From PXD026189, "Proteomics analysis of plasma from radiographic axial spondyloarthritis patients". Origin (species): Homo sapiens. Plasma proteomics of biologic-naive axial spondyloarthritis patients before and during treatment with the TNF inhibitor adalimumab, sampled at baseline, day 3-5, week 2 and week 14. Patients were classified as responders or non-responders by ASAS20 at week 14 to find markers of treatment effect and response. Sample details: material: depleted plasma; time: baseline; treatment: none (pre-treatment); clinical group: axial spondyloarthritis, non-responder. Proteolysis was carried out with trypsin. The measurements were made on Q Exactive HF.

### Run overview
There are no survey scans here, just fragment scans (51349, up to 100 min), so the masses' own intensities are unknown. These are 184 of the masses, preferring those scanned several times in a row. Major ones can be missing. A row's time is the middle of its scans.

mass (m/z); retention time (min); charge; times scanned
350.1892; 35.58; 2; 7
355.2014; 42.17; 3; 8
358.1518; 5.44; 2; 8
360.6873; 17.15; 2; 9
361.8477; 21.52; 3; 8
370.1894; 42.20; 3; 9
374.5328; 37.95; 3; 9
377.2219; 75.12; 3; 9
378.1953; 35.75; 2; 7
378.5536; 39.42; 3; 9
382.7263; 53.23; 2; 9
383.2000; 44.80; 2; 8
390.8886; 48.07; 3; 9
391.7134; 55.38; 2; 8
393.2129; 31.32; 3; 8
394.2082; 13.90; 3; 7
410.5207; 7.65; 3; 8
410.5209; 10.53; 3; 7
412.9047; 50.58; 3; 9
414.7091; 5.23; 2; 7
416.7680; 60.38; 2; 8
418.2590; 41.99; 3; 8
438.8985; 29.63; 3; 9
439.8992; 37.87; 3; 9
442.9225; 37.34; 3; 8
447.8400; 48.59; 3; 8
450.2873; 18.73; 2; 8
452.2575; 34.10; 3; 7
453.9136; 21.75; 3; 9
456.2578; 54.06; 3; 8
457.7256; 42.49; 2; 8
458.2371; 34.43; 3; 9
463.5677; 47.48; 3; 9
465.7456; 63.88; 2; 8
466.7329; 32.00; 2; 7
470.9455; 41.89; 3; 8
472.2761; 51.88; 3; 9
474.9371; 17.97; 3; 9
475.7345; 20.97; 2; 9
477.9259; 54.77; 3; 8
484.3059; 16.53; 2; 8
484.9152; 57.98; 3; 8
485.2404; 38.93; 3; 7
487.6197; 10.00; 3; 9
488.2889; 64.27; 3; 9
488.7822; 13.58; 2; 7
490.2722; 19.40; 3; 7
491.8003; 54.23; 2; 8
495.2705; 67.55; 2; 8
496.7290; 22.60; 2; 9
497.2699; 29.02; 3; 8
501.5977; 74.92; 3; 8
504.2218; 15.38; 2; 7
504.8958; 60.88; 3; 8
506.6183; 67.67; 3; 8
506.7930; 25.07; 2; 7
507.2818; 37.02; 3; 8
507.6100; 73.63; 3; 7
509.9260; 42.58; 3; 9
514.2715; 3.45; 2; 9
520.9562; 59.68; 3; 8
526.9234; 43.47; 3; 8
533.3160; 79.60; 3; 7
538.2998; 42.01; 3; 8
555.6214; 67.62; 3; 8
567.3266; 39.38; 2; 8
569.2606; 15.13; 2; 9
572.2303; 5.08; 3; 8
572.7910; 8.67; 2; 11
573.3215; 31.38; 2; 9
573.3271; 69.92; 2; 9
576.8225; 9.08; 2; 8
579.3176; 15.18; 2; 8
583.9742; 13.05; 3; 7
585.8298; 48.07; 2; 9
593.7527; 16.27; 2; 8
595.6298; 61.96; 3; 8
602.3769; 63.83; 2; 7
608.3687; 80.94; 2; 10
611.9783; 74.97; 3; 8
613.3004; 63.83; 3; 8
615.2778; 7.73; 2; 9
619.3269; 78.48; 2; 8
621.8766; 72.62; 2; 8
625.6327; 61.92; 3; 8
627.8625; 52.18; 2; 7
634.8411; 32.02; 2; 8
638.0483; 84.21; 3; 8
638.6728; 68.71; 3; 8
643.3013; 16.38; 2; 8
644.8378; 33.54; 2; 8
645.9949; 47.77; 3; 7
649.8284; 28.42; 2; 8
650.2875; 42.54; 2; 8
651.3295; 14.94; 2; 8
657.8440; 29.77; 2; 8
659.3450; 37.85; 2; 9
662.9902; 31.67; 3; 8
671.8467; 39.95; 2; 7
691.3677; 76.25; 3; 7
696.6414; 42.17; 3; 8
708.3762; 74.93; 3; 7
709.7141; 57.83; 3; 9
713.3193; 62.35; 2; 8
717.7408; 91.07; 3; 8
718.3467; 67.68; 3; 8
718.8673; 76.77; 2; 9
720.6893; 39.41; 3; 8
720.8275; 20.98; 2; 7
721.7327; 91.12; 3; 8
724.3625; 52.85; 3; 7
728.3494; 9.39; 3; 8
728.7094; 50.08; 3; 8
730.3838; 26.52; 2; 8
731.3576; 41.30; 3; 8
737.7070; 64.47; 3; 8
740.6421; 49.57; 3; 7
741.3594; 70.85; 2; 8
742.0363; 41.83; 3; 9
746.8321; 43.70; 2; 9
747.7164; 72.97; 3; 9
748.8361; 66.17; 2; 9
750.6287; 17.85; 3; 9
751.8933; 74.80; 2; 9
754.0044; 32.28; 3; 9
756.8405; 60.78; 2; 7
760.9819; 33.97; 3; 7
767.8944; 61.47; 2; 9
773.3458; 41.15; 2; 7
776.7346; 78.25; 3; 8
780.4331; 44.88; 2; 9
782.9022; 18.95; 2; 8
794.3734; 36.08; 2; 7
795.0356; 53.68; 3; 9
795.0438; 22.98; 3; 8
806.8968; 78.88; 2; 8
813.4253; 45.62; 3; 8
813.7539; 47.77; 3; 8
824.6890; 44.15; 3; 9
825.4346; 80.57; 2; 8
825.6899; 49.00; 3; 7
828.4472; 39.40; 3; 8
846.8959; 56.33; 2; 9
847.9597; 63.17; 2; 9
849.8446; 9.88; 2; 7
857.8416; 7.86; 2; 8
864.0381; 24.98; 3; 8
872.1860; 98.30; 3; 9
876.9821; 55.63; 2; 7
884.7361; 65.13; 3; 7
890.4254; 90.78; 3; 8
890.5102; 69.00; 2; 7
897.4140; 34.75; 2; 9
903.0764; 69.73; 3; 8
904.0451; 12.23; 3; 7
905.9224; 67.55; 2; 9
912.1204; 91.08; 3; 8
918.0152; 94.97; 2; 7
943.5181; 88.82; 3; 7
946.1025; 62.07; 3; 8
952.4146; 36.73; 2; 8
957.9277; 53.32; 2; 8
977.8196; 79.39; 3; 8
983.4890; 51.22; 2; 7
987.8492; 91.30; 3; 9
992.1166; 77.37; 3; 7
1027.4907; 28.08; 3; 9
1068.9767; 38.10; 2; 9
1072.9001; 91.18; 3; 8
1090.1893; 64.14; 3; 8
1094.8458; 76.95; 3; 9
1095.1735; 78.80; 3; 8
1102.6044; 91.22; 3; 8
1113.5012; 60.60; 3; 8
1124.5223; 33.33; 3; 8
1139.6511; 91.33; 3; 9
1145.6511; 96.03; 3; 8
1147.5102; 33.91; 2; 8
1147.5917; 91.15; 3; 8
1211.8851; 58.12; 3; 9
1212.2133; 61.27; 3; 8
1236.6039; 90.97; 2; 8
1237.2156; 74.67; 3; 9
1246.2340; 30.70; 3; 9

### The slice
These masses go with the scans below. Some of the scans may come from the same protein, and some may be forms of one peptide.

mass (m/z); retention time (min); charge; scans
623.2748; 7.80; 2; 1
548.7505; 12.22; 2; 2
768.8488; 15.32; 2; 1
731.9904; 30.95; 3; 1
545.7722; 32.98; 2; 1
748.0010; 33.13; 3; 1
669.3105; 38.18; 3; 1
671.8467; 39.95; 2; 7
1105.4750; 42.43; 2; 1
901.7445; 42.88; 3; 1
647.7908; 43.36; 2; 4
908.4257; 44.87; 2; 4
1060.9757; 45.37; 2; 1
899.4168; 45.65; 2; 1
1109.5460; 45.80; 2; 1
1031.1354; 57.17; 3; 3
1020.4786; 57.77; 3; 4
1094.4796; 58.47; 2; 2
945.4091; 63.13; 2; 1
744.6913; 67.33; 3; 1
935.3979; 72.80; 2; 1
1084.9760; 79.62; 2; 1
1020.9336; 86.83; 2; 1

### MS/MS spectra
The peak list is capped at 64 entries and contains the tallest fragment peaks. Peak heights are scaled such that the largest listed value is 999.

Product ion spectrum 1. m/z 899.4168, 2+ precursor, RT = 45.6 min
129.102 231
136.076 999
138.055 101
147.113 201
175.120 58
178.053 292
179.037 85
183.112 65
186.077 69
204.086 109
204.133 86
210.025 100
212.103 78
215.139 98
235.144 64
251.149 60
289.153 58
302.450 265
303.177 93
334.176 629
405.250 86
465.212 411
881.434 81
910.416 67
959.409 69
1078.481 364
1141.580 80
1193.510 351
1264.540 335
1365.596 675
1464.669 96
Fragment ions:
- immonium Y, 136.076
- y14, 1365.596
- b3, 334.176
- y4, 465.212
- y11, 1078.481
- y12, 1193.510
- y13, 1264.540
- y1-H2O, 129.102
- y1, 147.113
- int IT, 215.139
- y15, 1464.669
- y2, 204.133
- y9, 910.416
Top candidate: LGYVTADGE[-18.0106]TSGSITC[+57.0215]GK (confidence 0.50); alternatively LGYVTADGETS[-18.0106]GSITC[+57.0215]GK (confidence 0.10); alternatively LGYVTADGETSGS[-18.0106]ITC[+57.0215]GK (confidence 0.10); alternatively LGYVTADGET[-18.0106]SGSITC[+57.0215]GK (confidence 0.10)
Protein: Complement factor H (CFH, P08603)

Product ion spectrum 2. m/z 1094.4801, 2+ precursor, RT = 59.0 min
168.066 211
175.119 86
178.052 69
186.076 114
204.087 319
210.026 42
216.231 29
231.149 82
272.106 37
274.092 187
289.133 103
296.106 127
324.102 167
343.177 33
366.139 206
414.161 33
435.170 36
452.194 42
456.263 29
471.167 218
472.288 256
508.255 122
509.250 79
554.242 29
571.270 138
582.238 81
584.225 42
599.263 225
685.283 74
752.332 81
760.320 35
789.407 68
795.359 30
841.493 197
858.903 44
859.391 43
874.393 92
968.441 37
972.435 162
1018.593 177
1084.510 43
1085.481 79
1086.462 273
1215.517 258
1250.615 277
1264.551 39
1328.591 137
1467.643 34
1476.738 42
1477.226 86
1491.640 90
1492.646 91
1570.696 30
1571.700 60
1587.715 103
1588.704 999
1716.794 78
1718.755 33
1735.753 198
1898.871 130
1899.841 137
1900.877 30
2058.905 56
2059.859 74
Fragment ions:
- y13, 1588.704
- y9, 1086.462
- y10, 1215.517
- b4, 599.263
- int C[+57.0215]YF, 471.167
- y14, 1735.753
- int C[+57.0215]Y, 324.102
- y8, 972.435
- a4, 571.270
- y11, 1328.591
- y15, 1898.871
- int C[+57.0215]Y-CO, 296.106
- b2, 289.133
- y12 13C, 1492.646
- y12, 1491.640
- y1, 175.119
- b4-NH3, 582.238
- y6, 752.332
- precursor-NH3^2+, 1085.481
- y4, 509.250
- y13-NH3, 1571.700
- y16, 2058.905
- b6, 859.391
- b3, 452.194
- b2-NH3, 272.106
- b3-NH3, 435.170
- y14-NH3, 1718.755
- y13-H2O, 1570.696
Top candidate: KC[+57.0215]YFPYLENGYN[+0.9840]QNYGR as its M+1 isotope (confidence 0.85)
Protein: Complement factor H (CFH, P08603) (or a close relative)

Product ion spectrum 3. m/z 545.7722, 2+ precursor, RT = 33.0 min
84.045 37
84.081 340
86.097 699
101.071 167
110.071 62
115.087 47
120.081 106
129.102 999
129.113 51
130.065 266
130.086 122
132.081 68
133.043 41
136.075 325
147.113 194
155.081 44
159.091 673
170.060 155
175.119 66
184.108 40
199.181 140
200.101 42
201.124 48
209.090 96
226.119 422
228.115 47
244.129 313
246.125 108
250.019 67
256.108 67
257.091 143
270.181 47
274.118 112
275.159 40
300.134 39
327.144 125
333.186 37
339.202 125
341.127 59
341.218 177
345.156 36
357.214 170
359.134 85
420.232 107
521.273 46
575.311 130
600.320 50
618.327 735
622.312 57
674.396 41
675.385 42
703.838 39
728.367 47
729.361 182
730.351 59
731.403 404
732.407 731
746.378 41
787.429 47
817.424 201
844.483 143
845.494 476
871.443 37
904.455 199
Fragment ions:
- y1-H2O, 129.102
- y5, 618.327
- immonium L/I, 86.097
- immonium W, 159.091
- immonium K-NH3, 84.081
- y7, 817.424
- y8, 904.455
- y1, 147.113
- y6-NH3, 729.361
- immonium Q, 101.071
- b3-H2O, 327.144
- y1-NH3, 130.086
- b2, 274.118
- a2, 246.125
- b2-H2O, 256.108
- y5-H2O, 600.320
- y4, 521.273
- immonium C(cam), 133.043
- immonium Q-NH3, 84.045
- b3, 345.156
Top candidate: WSAQPTC[+57.0215]IK (confidence 0.99)
Protein: Complement factor H (CFH, P08603)

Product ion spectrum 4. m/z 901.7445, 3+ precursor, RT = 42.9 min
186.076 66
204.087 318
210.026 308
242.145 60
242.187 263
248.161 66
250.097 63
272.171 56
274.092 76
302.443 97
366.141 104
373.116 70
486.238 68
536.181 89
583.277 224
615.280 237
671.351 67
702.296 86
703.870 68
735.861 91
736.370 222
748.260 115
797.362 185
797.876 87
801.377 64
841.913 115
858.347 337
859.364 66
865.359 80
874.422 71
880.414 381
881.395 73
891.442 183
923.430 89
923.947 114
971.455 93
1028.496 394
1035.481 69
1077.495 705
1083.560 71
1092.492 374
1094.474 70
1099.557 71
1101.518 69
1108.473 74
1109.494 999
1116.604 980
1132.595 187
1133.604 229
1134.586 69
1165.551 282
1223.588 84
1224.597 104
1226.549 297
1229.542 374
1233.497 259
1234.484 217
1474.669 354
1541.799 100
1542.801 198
Fragment ions:
- y18^2+, 1109.494
- y18-CH4SO^2+, 1077.495
- y9-CH4SO, 1028.496
- precursor-CH4SO^3+, 880.414
- y9, 1092.492
- y10, 1229.542
- b12, 1474.669
- b7, 858.347
- y10-CH4SO, 1165.551
- b10, 1233.497
- y10^2+, 615.280
- y10-CH4SO^2+, 583.277
- b13-H2O^2+, 797.362
- y15-CH4SO^2+, 891.442
- y14^2+, 841.913
- int PC[+57.0215]DYPD, 748.260
- y12^2+, 735.861
- int PC[+57.0215]DY, 536.181
- y15^2+, 923.430
- y5, 702.296
- y6, 865.359
- int PC[+57.0215]D, 373.116
- y8, 1035.481
- y12-CH4SO^2+, 703.870
- b4, 486.238
Top candidate: C[+39.9949]TLKPC[+57.0215]DYPDIKHGGLYHENM[+15.9949]R (confidence 0.35)
Protein: Complement factor H (CFH, P08603), if the peptide is right

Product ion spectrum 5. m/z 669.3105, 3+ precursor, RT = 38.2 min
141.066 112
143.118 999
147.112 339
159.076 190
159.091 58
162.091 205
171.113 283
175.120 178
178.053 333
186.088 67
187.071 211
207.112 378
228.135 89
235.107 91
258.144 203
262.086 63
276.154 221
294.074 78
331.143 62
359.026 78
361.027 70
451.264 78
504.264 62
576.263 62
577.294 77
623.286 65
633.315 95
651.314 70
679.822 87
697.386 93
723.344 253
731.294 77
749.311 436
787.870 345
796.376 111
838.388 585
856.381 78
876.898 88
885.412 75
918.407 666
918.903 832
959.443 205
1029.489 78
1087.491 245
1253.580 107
Fragment ions:
- a2, 143.118
- y15^2+ 13C, 918.903
- y15^2+, 918.407
- y14^2+, 838.388
- y6, 749.311
- y13^2+, 787.870
- y1, 147.112
- b2, 171.113
- y12^2+, 723.344
- y2, 276.154
- y8, 959.443
- y2-H2O, 258.144
- y11^2+, 679.822
- y6-H2O, 731.294
- y10^2+, 651.314
- int C[+57.0215]T, 262.086
- b3, 331.143
- immonium W, 159.091
Top candidate: AVC[+57.0215]TESGWRPLPSC[+57.0215]EEK (confidence 0.99)
Protein: Complement factor H (CFH, P08603)

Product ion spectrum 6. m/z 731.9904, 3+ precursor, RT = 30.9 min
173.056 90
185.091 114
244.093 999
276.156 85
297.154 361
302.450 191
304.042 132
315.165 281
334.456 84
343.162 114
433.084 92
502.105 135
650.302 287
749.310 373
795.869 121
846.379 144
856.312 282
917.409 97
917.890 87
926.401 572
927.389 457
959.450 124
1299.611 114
Fragment ions:
- b3, 244.093
- y15^2+, 926.401
- y6, 749.310
- y10-H2O^2+, 650.302
- a4, 315.165
- y14^2+, 846.379
- y8, 959.450
- y13^2+, 795.869
- b4, 343.162
- int PS, 185.091
- y10-H2O, 1299.611
- y15-H2O^2+, 917.409
- b2, 173.056
- y15-NH3^2+, 917.890
- y2, 276.156
Top candidate: GDAVC[+57.0215]TESGW[+15.9949]RPLPSC[+57.0215]EEK (confidence 0.35)
Protein: Complement factor H (CFH, P08603), if the peptide is right

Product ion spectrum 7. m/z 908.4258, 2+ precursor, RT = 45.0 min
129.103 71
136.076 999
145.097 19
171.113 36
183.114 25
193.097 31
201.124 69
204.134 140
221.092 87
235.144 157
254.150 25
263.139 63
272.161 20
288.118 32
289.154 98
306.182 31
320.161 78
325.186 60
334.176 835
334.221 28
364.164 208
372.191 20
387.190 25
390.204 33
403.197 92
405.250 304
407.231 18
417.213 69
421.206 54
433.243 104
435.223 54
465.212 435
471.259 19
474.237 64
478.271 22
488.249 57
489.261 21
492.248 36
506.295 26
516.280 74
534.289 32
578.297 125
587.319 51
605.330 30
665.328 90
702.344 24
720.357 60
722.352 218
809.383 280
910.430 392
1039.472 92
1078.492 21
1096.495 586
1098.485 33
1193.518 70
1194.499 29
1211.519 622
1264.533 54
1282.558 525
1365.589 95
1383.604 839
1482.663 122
Fragment ions:
- immonium Y, 136.076
- y14, 1383.604
- b3, 334.176
- y12, 1211.519
- y11, 1096.495
- y13, 1282.558
- y4, 465.212
- y9, 910.430
- a4, 405.250
- y8, 809.383
- y7, 722.352
- y3, 364.164
- int YV-CO, 235.144
- y2, 204.134
- y5, 578.297
- y15, 1482.663
- b4, 433.243
- y14-H2O, 1365.589
- y10, 1039.472
- y6, 665.328
- int GY, 221.092
- int GYV, 320.161
- b5-H2O, 516.280
- y1-H2O, 129.103
- y12-H2O, 1193.518
- int VT, 201.124
- int YV, 263.139
- b7, 720.357
- int GYVT, 421.206
- int YVTA, 435.223
- b6-H2O, 587.319
- b2, 171.113
- b5, 534.289
- int TAD, 288.118
- a3, 306.182
- int GY-CO, 193.097
- b6, 605.330
- y12-NH3, 1194.499
- a5, 506.295
- int VT-H2O, 183.114
- int VTAD, 387.190
- int VTA-H2O, 254.150
- b7-H2O, 702.344
- y11-H2O, 1078.492
- int VTA, 272.161
Top candidate: LGYVTADGETSGSITC[+57.0215]GK (confidence 0.99)
Protein: Complement factor H (CFH, P08603)

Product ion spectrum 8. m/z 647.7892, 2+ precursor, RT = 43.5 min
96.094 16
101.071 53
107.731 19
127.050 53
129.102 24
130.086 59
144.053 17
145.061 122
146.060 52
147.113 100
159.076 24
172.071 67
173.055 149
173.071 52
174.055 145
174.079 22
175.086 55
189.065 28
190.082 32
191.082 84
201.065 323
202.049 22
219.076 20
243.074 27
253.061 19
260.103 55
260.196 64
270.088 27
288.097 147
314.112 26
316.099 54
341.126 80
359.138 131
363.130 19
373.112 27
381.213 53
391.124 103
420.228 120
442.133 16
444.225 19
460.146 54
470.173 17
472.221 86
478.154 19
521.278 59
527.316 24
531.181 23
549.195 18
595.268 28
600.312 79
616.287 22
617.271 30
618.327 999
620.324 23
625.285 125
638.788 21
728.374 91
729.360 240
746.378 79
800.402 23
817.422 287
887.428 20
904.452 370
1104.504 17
Against scan 3, the neutral mass is about 204.03 Da heavier. Recurring here: scan 3's y1, y4, y5, y7 and y8. Moved by the same mass: scan 3's b2 to 478.154 (b4 here), b3 to 549.195 (b5 here).
Fragment ions:
- y5, 618.327
- y8, 904.452
- y7, 817.422
- y6-NH3, 729.360
- b2, 173.055
- int PTC[+57.0215], 359.138
- a2, 145.061
- y3, 420.228
- b3, 391.124
- y1, 147.113
- y6-H2O, 728.374
- int PTC[+57.0215]I, 472.221
- int PTC[+57.0215]-H2O, 341.126
- y6, 746.378
- y5-H2O, 600.312
- y2, 260.196
- y1-NH3, 130.086
- y4, 521.278
- b4-H2O, 460.146
- immonium Q, 101.071
- b3-H2O, 373.112
- int SA, 159.076
- y1-H2O, 129.102
- y7-NH3, 800.402
- b5-H2O, 531.181
- precursor-H2O^2+, 638.788
- y8-NH3, 887.428
- a3, 363.130
- b4, 478.154
- b5, 549.195
- y9-H2O, 1104.504
Top candidate: DGW[+31.9898]SAQPTC[+57.0215]IK (confidence 0.90)
Protein: Complement factor H (CFH, P08603)

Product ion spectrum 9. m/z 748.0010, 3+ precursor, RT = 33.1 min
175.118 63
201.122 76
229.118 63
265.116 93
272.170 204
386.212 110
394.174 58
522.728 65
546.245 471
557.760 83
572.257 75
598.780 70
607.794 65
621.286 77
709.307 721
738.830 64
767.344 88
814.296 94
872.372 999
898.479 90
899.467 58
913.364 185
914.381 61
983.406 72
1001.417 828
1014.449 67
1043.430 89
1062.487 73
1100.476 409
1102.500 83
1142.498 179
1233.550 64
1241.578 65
Fragment ions:
- y6, 872.372
- y7, 1001.417
- y5, 709.307
- y4, 546.245
- y8, 1100.476
- y2, 272.170
- b10, 1142.498
- y3, 386.212
- y4-NH3^2+, 265.116
- b9, 1043.430
- b13^2+, 767.344
- b11^2+, 621.286
- int EV-CO, 201.122
- y7-H2O, 983.406
- b11, 1241.578
- y1, 175.118
- int EV, 229.118
Top candidate: TKE[-18.0106]EYGHSEVVEYYC[+57.0215]NPR (confidence 0.20); alternatively TKEE[-18.0106]YGHSEVVEYYC[+57.0215]NPR (confidence 0.20); alternatively TKEEYGHSE[-18.0106]VVEYYC[+57.0215]NPR (confidence 0.20); alternatively TKEEYGHS[-18.0106]EVVEYYC[+57.0215]NPR (confidence 0.15)
Protein: Complement factor H (CFH, P08603), if the peptide is right

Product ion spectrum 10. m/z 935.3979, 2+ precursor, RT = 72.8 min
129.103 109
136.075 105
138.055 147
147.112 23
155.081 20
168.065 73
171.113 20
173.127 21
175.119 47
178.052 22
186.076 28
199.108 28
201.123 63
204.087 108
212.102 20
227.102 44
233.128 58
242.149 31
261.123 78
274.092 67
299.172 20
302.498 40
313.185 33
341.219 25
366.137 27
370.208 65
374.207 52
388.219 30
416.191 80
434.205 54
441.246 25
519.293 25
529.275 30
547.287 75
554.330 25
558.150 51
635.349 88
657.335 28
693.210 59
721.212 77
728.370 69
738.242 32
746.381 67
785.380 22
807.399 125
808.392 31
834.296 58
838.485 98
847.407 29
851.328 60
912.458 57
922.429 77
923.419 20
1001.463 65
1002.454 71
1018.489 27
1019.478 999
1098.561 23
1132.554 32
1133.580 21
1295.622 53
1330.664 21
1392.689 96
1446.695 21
Fragment ions:
- y9, 1019.478
- y7, 807.399
- immonium Y, 136.075
- y12, 1392.689
- y5, 635.349
- int PY, 261.123
- y8, 922.429
- b6-NH3, 721.212
- y9-NH3, 1002.454
- y9-H2O, 1001.463
- b7, 851.328
- b7-NH3, 834.296
- int PY-CO, 233.128
- y11, 1295.622
- int PYI, 374.207
- b5-NH3, 558.150
- y1, 175.119
- b6, 738.242
- y10, 1132.554
Top candidate: SC[+57.0215]DN[+0.9840]PYIPN[+0.9840]GDYSPLR (confidence 0.90)
Protein: Complement factor H (CFH, P08603)

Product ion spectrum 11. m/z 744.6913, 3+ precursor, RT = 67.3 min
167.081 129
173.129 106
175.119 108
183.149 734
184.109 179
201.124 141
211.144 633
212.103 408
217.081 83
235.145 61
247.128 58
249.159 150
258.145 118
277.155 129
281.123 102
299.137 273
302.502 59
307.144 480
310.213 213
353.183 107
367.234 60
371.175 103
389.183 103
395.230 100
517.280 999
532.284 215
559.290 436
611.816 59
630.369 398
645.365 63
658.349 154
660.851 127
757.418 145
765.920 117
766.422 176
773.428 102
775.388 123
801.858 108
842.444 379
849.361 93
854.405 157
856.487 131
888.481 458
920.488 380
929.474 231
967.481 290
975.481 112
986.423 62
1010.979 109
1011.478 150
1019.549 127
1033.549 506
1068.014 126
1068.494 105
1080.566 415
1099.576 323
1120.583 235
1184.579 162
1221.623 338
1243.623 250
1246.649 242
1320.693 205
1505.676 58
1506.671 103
Fragment ions:
- y4, 517.280
- y2, 307.144
- b2, 212.103
- y5, 630.369
- y7, 842.444
- y10, 1099.576
- y16^2+, 967.481
- b3, 299.137
- y11, 1246.649
- y8, 929.474
- a2, 184.109
- y17^2+ 13C, 1011.478
- y18^2+, 1068.014
- int GLS, 258.145
- y17^2+, 1010.979
- b14^2+, 801.858
- int PIC[+57.0215], 371.175
- b3-H2O, 281.123
- b7, 849.361
- b8, 986.423
Top candidate: PNSVQC[+57.0215]YHFGLSPDLPIC[+57.0215]K (confidence 0.99)
Protein: Complement factor H (CFH, P08603)

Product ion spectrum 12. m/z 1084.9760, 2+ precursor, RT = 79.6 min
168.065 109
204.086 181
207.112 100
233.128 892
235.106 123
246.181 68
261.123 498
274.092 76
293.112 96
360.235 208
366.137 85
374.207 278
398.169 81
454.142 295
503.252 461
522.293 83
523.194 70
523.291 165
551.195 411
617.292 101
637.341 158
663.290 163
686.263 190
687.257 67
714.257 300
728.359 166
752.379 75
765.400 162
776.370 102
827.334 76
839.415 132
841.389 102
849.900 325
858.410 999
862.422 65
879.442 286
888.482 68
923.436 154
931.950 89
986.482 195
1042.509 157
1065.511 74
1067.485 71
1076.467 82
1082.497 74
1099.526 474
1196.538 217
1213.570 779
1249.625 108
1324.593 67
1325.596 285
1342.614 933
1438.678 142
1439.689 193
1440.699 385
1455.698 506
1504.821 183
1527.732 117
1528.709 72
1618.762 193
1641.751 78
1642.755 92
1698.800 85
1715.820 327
Fragment ions:
- y14^2+, 858.410
- y11, 1342.614
- int PY-CO, 233.128
- y10, 1213.570
- y12, 1455.698
- int PY, 261.123
- y9, 1099.526
- int PYLE, 503.252
- b4, 551.195
- y14, 1715.820
- y14-NH3^2+, 849.900
- b5, 714.257
- b3, 454.142
- y7, 879.442
- y11-NH3, 1325.596
- int PYL, 374.207
- y10-NH3, 1196.538
- y3, 360.235
- y12-NH3 13C, 1439.689
- y13, 1618.762
- a5, 686.263
- y12^2+, 728.359
- y6, 765.400
- y5, 637.341
- y8, 1042.509
- y15-NH3^2+, 923.436
- y12-NH3, 1438.678
- int PYLEN, 617.292
- y15^2+, 931.950
- y14-NH3, 1698.800
- precursor-NH3^2+, 1076.467
- y9-NH3, 1082.497
- y11-H2O, 1324.593
- y7-NH3, 862.422
Top candidate: C[+39.9949]YFPYLENGYNQNYGRK (confidence 0.75)
Protein: Complement factor H (CFH, P08603) (or a close relative), if the peptide is right

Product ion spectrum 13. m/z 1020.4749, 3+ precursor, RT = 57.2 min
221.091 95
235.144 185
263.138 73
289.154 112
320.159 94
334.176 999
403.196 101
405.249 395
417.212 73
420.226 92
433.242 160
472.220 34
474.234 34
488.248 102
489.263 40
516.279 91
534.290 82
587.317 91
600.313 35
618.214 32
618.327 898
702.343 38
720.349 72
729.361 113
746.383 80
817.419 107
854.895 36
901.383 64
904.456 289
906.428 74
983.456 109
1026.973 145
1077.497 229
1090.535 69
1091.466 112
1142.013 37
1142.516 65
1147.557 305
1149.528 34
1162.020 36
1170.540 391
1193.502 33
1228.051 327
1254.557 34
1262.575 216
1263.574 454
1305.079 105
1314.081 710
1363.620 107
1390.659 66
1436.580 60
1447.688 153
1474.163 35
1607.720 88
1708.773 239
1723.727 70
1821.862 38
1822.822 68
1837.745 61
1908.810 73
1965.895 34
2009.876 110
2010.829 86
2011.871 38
Relative to scan 7, this peptide measures about 1243.57 Da heavier. The peaks in common include that scan's b3, b4, b5 and b7. Shifted by that mass: that scan's y2 to 1447.688 (y13 here), y3 to 1607.720 (y14 here), y4 to 1708.773 (y15 here), y5 to 1821.862 (y16 here), y7 to 1965.895 (y18 here).
Fragment ions:
- b3, 334.176
- y5, 618.327
- y25^2+, 1314.081
- y24^2+, 1263.574
- a4, 405.249
- y22^2+, 1170.540
- y23^2+, 1228.051
- y10, 1147.557
- y8, 904.456
- y15, 1708.773
- y20^2+, 1077.497
- y11, 1262.575
- int YV-CO, 235.144
- b4, 433.242
- y13, 1447.688
- y19^2+, 1026.973
- y6-NH3, 729.361
- y18^2+, 983.456
- y26^2+, 1363.620
- y7, 817.419
- y25-H2O^2+, 1305.079
- y3-NH3, 403.196
- int GY, 221.091
- int GYV, 320.159
- y3, 420.226
- b6-H2O, 587.317
- b5-H2O, 516.279
- y14, 1607.720
- b5, 534.290
- y6, 746.383
- b9, 906.428
- int YV, 263.138
- b7, 720.349
- y9, 1090.535
- y12, 1390.659
- y21^2+ 13C, 1142.516
- b7-H2O, 702.343
- y16, 1821.862
- y21^2+, 1142.013
- y15^2+, 854.895
- y22-NH3^2+, 1162.020
- y5-H2O, 600.313
- y18, 1965.895
- y24-H2O^2+, 1254.557
- int PTC[+57.0215]I, 472.220
Top candidate: LGYVTADGETSGSITC[+57.0215]GKDGWSAQPTC[+57.0215]IK (confidence 0.99)
Protein: Complement factor H (CFH, P08603)

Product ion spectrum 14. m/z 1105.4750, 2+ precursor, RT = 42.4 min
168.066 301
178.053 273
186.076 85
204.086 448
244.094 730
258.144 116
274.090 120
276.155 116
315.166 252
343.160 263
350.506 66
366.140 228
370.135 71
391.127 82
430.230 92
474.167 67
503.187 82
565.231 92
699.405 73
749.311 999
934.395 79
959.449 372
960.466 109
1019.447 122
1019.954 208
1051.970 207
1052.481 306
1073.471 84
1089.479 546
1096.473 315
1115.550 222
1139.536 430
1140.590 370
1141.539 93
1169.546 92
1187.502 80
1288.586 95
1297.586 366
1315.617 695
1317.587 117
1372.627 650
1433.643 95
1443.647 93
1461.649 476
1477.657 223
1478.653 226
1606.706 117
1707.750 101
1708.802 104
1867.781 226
Compared with scan 5, this peptide measures about 204.03 Da heavier. Shared peaks include that scan's y2, y6 and y8.
Fragment ions:
- y6, 749.311
- b3, 244.094
- y10-H2O, 1315.617
- y11-H2O, 1372.627
- b13, 1461.649
- y8, 959.449
- precursor-H2O^2+, 1096.473
- b4, 343.160
- a4, 315.166
- y15, 1867.781
- y12 13C, 1478.653
- y12, 1477.657
- y9, 1115.550
- y17^2+ 13C, 1019.954
- y17^2+, 1019.447
- y13, 1606.706
- y2, 276.155
- y2-H2O, 258.144
- y14, 1707.750
- a13, 1433.643
- b13-H2O, 1443.647
- y4, 565.231
- int C[+57.0215]TE, 391.127
- b5, 503.187
- y15^2+, 934.395
- int PSC[+57.0215]E, 474.167
Top candidate: GDAVC[+57.0215]TESGW[+31.9898]RPLPSC[+57.0215]EEK (confidence 0.85)
Protein: Complement factor H (CFH, P08603)

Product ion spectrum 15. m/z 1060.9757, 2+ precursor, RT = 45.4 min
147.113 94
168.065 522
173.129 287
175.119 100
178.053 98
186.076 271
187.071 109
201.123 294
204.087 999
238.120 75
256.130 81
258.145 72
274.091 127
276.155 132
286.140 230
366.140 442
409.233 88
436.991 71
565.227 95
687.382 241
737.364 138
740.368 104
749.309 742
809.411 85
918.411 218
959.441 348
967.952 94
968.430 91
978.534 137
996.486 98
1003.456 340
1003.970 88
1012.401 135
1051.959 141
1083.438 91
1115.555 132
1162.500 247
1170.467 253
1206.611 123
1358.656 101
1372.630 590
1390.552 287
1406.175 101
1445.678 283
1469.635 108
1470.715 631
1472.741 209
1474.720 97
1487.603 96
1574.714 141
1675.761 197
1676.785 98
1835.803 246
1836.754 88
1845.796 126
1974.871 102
Compared with scan 5, the neutral mass is about 115.03 Da heavier. The peaks in common include scan 5's y1, y2, y6, y8 and y15^2+. Moved by the same mass: that scan's b2 to 286.140 (b3 here).
Fragment ions:
- y6, 749.309
- b12, 1372.630
- y8, 959.441
- y17^2+, 1003.456
- y12, 1445.678
- b10, 1162.500
- y15, 1835.803
- b3, 286.140
- y15^2+, 918.411
- y14, 1675.761
- precursor-H2O^2+, 1051.959
- y13, 1574.714
- y2, 276.155
- y9, 1115.555
- b16, 1845.796
- b2, 187.071
- b17, 1974.871
- y11, 1358.656
- y4, 565.227
- y1, 147.113
- y16^2+, 967.952
- a3, 258.145
Top candidate: DAVC[+57.0215]TESGWRPLPSC[+57.0215]EEK (confidence 0.99)
Protein: Complement factor H (CFH, P08603)

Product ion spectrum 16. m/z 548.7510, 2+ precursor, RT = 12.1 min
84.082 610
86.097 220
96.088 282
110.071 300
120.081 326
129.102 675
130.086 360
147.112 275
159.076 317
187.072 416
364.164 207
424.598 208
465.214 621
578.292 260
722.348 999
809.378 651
Against scan 7, this peptide measures about 719.35 Da lighter. Shared peaks include that scan's y3, y4, y5, y7 and y8.
Fragment ions:
- y7, 722.348
- y1-H2O, 129.102
- y8, 809.378
- y4, 465.214
- immonium K-NH3, 84.082
- b2, 187.072
- y1-NH3, 130.086
- a2, 159.076
- y1, 147.112
- y5, 578.292
- immonium L/I, 86.097
- y3, 364.164
Top candidate: GETSGSITC[+57.0215]GK (confidence 0.99)
Protein: Complement factor H (CFH, P08603)

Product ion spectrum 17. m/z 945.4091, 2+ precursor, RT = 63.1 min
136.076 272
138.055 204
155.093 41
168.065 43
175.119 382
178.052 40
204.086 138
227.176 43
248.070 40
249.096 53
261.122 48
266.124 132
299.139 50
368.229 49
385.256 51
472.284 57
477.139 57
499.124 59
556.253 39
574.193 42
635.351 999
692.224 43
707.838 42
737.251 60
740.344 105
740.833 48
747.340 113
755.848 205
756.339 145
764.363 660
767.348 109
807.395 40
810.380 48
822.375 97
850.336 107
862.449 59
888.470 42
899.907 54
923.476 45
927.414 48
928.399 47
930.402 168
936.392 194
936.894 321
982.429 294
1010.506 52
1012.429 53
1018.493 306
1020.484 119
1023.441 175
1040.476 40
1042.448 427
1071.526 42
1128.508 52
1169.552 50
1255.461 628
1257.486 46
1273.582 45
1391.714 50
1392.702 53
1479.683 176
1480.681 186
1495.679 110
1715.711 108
Fragment ions:
- y5, 635.351
- y13^2+, 764.363
- b11, 1255.461
- y1, 175.119
- precursor-NH3^2+, 936.894
- immonium Y, 136.076
- y13-NH3^2+, 755.848
- y9-NH3, 1023.441
- b15, 1715.711
- b7, 850.336
- b6, 737.251
- y4, 472.284
- b4, 477.139
- y3, 385.256
- y3-NH3, 368.229
- int PY, 261.122
- b5, 574.193
- y9, 1040.476
- b2, 248.070
Top candidate: SC[+57.0215]DNPYIPNGDYSPLR with a sodium ion in place of a proton (+21.982 Da); the site is not settled (confidence 0.90)
Protein: Complement factor H (CFH, P08603)

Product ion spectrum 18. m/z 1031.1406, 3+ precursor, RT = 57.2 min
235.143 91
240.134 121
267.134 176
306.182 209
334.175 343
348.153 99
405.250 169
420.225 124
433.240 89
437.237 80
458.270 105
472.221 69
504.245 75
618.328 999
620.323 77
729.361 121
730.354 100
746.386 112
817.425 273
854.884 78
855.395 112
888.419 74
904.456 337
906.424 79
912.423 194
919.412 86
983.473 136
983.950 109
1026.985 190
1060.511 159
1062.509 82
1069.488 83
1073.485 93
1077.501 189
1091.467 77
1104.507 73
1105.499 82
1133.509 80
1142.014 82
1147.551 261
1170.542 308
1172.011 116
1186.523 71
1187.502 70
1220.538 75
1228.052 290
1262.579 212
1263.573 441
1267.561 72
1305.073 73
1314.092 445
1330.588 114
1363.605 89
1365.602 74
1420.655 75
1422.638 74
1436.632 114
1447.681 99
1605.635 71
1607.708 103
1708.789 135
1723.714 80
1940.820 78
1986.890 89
Fragment ions: none made
Top candidate: no reliable match

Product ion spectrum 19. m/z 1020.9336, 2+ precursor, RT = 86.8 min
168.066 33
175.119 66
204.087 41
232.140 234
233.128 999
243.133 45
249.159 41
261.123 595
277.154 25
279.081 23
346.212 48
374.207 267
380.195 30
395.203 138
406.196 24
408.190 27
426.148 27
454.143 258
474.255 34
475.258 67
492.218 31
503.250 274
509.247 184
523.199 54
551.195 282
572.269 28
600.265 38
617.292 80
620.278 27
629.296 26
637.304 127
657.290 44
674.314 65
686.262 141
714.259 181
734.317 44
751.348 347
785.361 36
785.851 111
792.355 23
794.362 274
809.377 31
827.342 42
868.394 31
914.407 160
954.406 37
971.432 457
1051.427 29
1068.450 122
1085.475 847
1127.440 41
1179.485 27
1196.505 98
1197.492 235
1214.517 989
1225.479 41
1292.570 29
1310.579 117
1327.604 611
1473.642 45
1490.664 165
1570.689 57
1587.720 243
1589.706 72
Fragment ions:
- int PY-CO, 233.128
- y10, 1214.517
- y9, 1085.475
- y11, 1327.604
- int PY, 261.123
- y8, 971.432
- y6, 751.348
- b4, 551.195
- int PYLE, 503.250
- y13^2+, 794.362
- int PYL, 374.207
- b3, 454.143
- y13, 1587.720
- y10-NH3, 1197.492
- y2, 232.140
- y4, 509.247
- b5, 714.259
- y12, 1490.664
- y7, 914.407
- a5, 686.262
- y3, 395.203
- y5, 637.304
- y9-NH3, 1068.450
- y11-NH3, 1310.579
- y13-NH3^2+, 785.851
- y10-H2O, 1196.505
- int PYLEN, 617.292
- y1, 175.119
- int PYLENG, 674.314
- y13-NH3, 1570.689
- a4, 523.199
- y12-NH3, 1473.642
- int LE, 243.133
- y6-NH3, 734.317
- b6, 827.342
- int YL-CO, 249.159
- b9, 1127.440
- y8-NH3, 954.406
- y13-H2O^2+, 785.361
- y4-NH3, 492.218
- a3, 426.148
- int YFP, 408.190
- y5-NH3, 620.278
- int YL, 277.154
- int YLE, 406.196
- a2, 279.081
Top candidate: C[+39.9949]YFPYLENGYNQNYGR (confidence 0.70)
Protein: Complement factor H (CFH, P08603) (or a close relative), if the peptide is right

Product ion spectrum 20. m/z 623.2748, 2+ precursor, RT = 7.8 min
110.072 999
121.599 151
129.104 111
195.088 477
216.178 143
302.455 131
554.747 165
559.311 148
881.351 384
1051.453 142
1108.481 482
Fragment ions:
- immonium H, 110.072
- y9, 1108.481
- b2, 195.088
- y6, 881.351
- y9^2+, 554.747
- y8, 1051.453
Top candidate: HGGLYH[+15.9949]ENM[+15.9949]R (confidence 0.35)
Protein: Complement factor H (CFH, P08603), if the peptide is right

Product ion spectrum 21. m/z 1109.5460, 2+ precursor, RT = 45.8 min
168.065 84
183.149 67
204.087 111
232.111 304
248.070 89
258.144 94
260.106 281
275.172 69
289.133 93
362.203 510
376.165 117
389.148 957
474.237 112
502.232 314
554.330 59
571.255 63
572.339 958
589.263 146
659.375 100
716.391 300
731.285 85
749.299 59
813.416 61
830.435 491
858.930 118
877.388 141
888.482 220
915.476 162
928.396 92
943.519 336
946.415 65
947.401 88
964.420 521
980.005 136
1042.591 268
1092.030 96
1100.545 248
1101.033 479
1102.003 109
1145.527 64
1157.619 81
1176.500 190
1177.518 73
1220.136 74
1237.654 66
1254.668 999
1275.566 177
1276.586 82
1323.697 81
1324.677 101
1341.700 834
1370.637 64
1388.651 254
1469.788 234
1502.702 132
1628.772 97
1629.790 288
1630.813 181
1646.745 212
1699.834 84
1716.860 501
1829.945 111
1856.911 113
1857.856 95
Fragment ions:
- y12, 1254.668
- y5, 572.339
- b3, 389.148
- y13, 1341.700
- b8, 964.420
- y3, 362.203
- y16, 1716.860
- y8, 830.435
- precursor-NH3^2+, 1101.033
- y9, 943.519
- b4, 502.232
- a2, 232.111
- y7, 716.391
- b2, 260.106
- y10, 1042.591
- b12, 1388.651
- precursor-H2O^2+, 1100.545
- y14, 1469.788
- b15, 1646.745
- b10, 1176.500
- b11, 1275.566
- y17^2+, 915.476
- b5, 589.263
- b7, 877.388
- y18^2+, 980.005
- b13, 1502.702
- y16^2+, 858.930
- int SC[+57.0215]K, 376.165
- b17, 1856.911
- a4, 474.237
- y17, 1829.945
- y13-NH3, 1324.677
- y6, 659.375
- y2-NH3, 258.144
- int C[+57.0215]K, 289.133
- int SC[+57.0215], 248.070
- b8-NH3, 947.401
- b6-H2O, 731.285
- y16-NH3, 1699.834
- y11, 1157.619
- y13-H2O, 1323.697
- y2, 275.172
- y12-NH3, 1237.654
- b8-H2O, 946.415
- b12-H2O, 1370.637
- b5-H2O, 571.255
- y8-NH3, 813.416
- b6, 749.299
- y5-H2O, 554.330
Top candidate: C[+57.0215]VEISC[+57.0215]KSPDVINGSPISQK (confidence 0.99)
Protein: Complement factor H (CFH, P08603)

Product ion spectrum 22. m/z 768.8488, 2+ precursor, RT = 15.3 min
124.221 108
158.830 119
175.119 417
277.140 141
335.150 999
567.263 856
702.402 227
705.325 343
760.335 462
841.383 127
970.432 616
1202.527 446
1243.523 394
Fragment ions:
- y2, 335.150
- b5, 567.263
- y7, 970.432
- precursor-NH3^2+, 760.335
- b10, 1202.527
- y1, 175.119
- y10, 1243.523
- b2-NH3, 277.140
- y6, 841.383
Top candidate: HRTGDEITYQ[+0.9840]C[+57.0215]R (confidence 0.90)
Protein: Complement factor H (CFH, P08603)

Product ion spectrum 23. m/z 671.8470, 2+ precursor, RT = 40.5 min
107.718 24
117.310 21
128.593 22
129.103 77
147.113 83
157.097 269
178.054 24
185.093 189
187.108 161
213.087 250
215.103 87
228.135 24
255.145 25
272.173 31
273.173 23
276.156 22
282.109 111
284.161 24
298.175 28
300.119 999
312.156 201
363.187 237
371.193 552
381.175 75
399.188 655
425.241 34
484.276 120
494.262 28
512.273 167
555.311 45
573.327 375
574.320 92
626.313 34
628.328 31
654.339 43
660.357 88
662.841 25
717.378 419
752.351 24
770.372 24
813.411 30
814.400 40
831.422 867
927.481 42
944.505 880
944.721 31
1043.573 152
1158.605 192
Fragment ions:
- b3, 300.119
- y9, 944.505
- y8, 831.422
- b4, 399.188
- a4, 371.193
- y7, 717.378
- y5, 573.327
- a2, 157.097
- int PD, 213.087
- y3, 363.187
- int PDV, 312.156
- y11, 1158.605
- b2, 185.093
- b5, 512.273
- int DV-CO, 187.108
- y10, 1043.573
- a5, 484.276
- b3-H2O, 282.109
- y6, 660.357
- int DV, 215.103
- y1, 147.113
- y1-H2O, 129.103
- b4-H2O, 381.175
- y5-H2O, 555.311
- y9-NH3, 927.481
- y8-NH3, 814.400
- b6, 626.313
- int PDVI, 425.241
- y12^2+, 628.328
- y8-H2O, 813.411
- b5-H2O, 494.262
- int SPI, 298.175
- precursor-H2O^2+, 662.841
- b8, 770.372
- b8-H2O, 752.351
- int IN, 228.135
- y2, 276.156
Top candidate: SPDVINGSPISQ[+0.9840]K (confidence 0.99)
Protein: Complement factor H (CFH, P08603)

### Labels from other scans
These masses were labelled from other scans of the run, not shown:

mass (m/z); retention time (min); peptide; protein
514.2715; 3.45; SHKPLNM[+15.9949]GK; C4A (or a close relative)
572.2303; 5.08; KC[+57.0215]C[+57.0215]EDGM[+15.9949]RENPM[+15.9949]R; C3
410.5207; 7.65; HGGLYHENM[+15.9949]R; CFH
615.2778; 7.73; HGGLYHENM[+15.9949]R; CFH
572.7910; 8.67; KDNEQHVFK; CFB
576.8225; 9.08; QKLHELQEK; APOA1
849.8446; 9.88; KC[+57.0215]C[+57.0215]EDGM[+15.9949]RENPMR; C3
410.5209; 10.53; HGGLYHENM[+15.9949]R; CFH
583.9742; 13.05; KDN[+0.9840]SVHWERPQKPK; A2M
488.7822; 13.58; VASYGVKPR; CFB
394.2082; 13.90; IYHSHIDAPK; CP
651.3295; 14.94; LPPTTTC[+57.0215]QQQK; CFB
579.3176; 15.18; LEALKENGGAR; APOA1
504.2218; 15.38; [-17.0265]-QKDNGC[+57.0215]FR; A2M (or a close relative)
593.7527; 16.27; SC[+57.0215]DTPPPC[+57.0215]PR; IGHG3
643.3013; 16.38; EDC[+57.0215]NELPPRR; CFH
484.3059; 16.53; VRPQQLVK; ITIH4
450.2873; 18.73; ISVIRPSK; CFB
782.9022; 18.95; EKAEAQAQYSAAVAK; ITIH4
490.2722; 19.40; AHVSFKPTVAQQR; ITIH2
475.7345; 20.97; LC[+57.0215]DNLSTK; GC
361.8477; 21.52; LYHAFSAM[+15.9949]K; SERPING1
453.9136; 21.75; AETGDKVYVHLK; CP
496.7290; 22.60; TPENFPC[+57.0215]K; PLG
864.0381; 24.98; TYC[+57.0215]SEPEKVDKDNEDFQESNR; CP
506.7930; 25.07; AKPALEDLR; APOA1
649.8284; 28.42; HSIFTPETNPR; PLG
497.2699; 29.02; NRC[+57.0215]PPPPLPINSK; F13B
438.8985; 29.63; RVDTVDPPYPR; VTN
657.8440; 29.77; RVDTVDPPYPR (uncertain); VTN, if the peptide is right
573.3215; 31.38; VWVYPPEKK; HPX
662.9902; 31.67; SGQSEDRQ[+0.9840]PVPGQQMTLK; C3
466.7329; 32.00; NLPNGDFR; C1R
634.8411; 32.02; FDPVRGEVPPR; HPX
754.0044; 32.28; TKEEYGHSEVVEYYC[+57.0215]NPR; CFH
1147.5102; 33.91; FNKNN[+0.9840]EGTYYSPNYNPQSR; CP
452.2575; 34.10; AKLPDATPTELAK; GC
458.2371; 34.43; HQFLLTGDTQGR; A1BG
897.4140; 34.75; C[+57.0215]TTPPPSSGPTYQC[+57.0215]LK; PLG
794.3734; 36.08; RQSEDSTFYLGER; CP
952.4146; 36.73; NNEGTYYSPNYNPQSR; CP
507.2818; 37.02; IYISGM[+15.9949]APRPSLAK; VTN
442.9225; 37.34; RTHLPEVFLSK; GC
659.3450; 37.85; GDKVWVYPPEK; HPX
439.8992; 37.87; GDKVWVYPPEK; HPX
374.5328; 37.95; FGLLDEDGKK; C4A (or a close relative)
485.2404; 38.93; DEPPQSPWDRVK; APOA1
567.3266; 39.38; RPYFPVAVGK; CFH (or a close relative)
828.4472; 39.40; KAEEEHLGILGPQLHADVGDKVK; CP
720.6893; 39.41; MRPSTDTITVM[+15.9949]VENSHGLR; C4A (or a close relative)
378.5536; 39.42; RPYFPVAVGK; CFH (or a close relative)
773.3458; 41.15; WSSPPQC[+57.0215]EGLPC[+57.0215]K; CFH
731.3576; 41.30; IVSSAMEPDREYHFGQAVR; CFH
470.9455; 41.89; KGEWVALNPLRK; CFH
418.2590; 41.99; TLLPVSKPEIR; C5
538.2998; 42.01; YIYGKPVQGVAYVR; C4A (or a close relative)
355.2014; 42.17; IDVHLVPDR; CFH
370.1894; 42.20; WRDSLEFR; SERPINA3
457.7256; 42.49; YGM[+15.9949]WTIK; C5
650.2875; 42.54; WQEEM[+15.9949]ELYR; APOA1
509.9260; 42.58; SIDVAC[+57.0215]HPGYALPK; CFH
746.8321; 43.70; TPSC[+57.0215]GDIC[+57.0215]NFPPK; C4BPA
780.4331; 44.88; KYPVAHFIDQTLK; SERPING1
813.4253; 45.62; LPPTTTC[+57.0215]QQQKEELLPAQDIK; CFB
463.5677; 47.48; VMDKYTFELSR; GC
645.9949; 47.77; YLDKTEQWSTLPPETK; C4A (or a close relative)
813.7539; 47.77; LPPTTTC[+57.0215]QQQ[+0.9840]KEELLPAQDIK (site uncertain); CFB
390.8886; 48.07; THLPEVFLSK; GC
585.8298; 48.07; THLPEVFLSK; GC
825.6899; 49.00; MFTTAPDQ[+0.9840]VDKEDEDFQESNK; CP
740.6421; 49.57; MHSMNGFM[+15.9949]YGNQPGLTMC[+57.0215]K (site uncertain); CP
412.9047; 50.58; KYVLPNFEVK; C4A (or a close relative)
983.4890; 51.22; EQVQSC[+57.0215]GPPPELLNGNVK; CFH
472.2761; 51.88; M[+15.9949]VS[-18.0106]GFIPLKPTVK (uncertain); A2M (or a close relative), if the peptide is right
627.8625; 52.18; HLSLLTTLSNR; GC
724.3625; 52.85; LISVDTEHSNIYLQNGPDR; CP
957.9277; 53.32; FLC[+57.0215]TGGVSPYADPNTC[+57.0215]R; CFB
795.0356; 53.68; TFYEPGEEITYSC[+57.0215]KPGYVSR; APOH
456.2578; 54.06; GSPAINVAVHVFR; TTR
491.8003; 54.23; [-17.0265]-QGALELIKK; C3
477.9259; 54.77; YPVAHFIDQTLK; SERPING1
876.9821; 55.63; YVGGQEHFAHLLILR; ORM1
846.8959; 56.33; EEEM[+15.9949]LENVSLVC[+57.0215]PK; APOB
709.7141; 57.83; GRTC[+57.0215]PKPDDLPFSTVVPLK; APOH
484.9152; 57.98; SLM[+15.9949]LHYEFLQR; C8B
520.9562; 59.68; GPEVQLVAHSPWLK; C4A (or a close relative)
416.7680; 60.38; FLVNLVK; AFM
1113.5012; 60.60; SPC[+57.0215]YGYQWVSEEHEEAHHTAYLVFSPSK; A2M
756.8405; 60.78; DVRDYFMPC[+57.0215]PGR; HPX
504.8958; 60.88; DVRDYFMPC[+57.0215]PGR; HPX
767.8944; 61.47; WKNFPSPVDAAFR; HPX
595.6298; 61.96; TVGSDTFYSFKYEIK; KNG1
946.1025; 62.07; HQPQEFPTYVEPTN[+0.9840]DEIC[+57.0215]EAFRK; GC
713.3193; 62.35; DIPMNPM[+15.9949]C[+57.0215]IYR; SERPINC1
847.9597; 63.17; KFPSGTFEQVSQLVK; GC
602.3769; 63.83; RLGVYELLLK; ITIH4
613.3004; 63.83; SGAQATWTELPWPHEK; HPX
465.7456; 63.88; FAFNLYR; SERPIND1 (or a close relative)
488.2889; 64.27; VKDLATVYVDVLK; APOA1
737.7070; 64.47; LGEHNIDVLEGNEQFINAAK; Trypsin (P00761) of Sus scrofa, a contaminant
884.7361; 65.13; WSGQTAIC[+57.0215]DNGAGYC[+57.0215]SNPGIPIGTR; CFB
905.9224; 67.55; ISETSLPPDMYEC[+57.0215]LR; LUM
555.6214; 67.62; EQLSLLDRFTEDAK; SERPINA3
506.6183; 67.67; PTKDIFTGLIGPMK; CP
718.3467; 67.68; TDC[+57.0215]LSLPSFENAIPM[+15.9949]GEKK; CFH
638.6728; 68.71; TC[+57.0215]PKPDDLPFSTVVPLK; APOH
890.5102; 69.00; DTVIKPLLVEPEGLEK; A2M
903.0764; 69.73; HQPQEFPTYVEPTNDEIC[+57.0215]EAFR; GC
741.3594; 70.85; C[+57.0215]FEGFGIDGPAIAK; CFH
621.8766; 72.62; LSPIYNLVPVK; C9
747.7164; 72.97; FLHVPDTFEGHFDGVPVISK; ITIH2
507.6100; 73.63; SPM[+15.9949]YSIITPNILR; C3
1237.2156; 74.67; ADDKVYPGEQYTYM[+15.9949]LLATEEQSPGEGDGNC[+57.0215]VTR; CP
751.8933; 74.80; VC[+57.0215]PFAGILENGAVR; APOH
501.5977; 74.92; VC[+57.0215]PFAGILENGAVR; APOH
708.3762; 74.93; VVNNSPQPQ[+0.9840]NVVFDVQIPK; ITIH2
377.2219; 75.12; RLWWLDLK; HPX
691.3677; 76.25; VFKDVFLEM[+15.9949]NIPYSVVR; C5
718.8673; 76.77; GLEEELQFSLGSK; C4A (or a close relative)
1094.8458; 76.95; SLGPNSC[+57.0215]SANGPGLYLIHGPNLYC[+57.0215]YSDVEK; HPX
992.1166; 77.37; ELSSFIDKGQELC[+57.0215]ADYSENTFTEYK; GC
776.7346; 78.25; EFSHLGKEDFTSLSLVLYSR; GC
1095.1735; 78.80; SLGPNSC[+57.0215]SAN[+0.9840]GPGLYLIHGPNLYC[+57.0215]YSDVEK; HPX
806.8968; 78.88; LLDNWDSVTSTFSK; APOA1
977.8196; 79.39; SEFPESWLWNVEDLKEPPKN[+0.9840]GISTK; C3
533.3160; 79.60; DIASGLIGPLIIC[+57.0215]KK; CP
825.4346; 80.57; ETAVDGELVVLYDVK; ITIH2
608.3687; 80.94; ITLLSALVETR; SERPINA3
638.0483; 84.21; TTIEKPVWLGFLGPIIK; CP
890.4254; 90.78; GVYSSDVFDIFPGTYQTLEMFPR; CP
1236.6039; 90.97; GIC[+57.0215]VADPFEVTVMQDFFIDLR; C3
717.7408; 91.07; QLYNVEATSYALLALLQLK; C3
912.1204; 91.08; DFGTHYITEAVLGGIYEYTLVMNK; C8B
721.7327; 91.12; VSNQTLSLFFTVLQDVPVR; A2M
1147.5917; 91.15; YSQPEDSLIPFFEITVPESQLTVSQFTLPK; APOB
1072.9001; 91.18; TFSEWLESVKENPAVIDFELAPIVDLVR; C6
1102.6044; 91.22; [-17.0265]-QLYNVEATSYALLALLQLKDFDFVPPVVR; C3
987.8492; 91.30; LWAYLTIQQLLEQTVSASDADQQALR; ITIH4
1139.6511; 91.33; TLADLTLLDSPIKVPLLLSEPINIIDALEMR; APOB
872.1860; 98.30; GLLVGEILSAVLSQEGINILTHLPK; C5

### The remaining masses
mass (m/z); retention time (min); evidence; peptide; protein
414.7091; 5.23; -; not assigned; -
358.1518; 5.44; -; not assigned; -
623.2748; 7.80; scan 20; HGGLYH[+15.9949]ENM[+15.9949]R (only a guess); CFH, if the peptide is right
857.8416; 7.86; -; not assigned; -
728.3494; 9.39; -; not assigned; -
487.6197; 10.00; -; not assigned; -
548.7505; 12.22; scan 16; GETSGSITC[+57.0215]GK; CFH
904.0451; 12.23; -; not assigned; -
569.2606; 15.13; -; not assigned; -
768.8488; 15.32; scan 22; HRTGDEITYQ[+0.9840]C[+57.0215]R; CFH
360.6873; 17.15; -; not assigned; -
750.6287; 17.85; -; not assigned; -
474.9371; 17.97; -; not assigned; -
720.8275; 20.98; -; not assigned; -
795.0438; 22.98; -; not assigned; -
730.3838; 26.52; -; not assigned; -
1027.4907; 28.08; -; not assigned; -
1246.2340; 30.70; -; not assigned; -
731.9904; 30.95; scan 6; GDAVC[+57.0215]TESGW[+15.9949]RPLPSC[+57.0215]EEK (only a guess); CFH, if the peptide is right
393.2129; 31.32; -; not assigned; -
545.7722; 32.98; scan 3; WSAQPTC[+57.0215]IK; CFH
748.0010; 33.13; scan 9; TKE[-18.0106]EYGHSEVVEYYC[+57.0215]NPR (only a guess); CFH, if the peptide is right
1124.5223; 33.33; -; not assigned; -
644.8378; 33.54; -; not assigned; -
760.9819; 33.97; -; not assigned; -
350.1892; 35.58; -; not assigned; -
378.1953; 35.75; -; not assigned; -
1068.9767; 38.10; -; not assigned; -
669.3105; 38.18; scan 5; AVC[+57.0215]TESGWRPLPSC[+57.0215]EEK; CFH
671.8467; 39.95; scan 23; SPDVINGSPISQ[+0.9840]K; CFH
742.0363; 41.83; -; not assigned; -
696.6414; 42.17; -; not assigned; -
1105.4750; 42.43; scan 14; GDAVC[+57.0215]TESGW[+31.9898]RPLPSC[+57.0215]EEK; CFH
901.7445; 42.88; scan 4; C[+39.9949]TLKPC[+57.0215]DYPDIKHGGLYHENM[+15.9949]R (only a guess); CFH, if the peptide is right
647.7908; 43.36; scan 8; DGW[+31.9898]SAQPTC[+57.0215]IK; CFH
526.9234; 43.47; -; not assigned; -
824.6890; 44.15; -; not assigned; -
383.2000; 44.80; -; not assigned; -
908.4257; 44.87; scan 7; LGYVTADGETSGSITC[+57.0215]GK; CFH
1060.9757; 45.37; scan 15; DAVC[+57.0215]TESGWRPLPSC[+57.0215]EEK; CFH
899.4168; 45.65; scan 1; LGYVTADGE[-18.0106]TSGSITC[+57.0215]GK (site uncertain); CFH
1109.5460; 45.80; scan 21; C[+57.0215]VEISC[+57.0215]KSPDVINGSPISQK; CFH
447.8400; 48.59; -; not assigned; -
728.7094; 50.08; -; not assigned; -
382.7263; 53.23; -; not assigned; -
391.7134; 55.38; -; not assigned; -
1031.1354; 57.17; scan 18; not assigned; -
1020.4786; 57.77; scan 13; LGYVTADGETSGSITC[+57.0215]GKDGWSAQPTC[+57.0215]IK; CFH
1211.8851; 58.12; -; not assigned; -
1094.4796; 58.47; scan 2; KC[+57.0215]YFPYLENGYN[+0.9840]QNYGR as its M+1 isotope; CFH (or a close relative)
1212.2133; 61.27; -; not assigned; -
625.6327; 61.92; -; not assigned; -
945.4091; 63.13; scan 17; SC[+57.0215]DNPYIPNGDYSPLR with a sodium ion in place of a proton (+21.982 Da) (unlocalised); CFH
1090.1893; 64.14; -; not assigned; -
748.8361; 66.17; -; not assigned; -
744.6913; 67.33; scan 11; PNSVQC[+57.0215]YHFGLSPDLPIC[+57.0215]K; CFH
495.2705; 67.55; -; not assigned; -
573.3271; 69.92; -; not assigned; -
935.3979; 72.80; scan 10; SC[+57.0215]DN[+0.9840]PYIPN[+0.9840]GDYSPLR; CFH
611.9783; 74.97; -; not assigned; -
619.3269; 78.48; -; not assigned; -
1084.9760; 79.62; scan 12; C[+39.9949]YFPYLENGYNQNYGRK (uncertain); CFH (or a close relative), if the peptide is right
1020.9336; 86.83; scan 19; C[+39.9949]YFPYLENGYNQNYGR (uncertain); CFH (or a close relative), if the peptide is right
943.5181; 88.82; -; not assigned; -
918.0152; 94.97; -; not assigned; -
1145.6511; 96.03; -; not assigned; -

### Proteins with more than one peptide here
- Scans 1, 2, 3, 5, 7, 8, 10, 11, 13, 14, 15, 16, 17, 21, 22 and 23: 14 peptides of Complement factor H (CFH, P08603). These scans cover residues 205-224, 247-281, 284-295, 388-404, 479-507 and 606-624 of its 1231 residues. 1 of the peptides could also come from a close relative. Scans 4, 6, 9, 12, 19 and 20 may belong here too.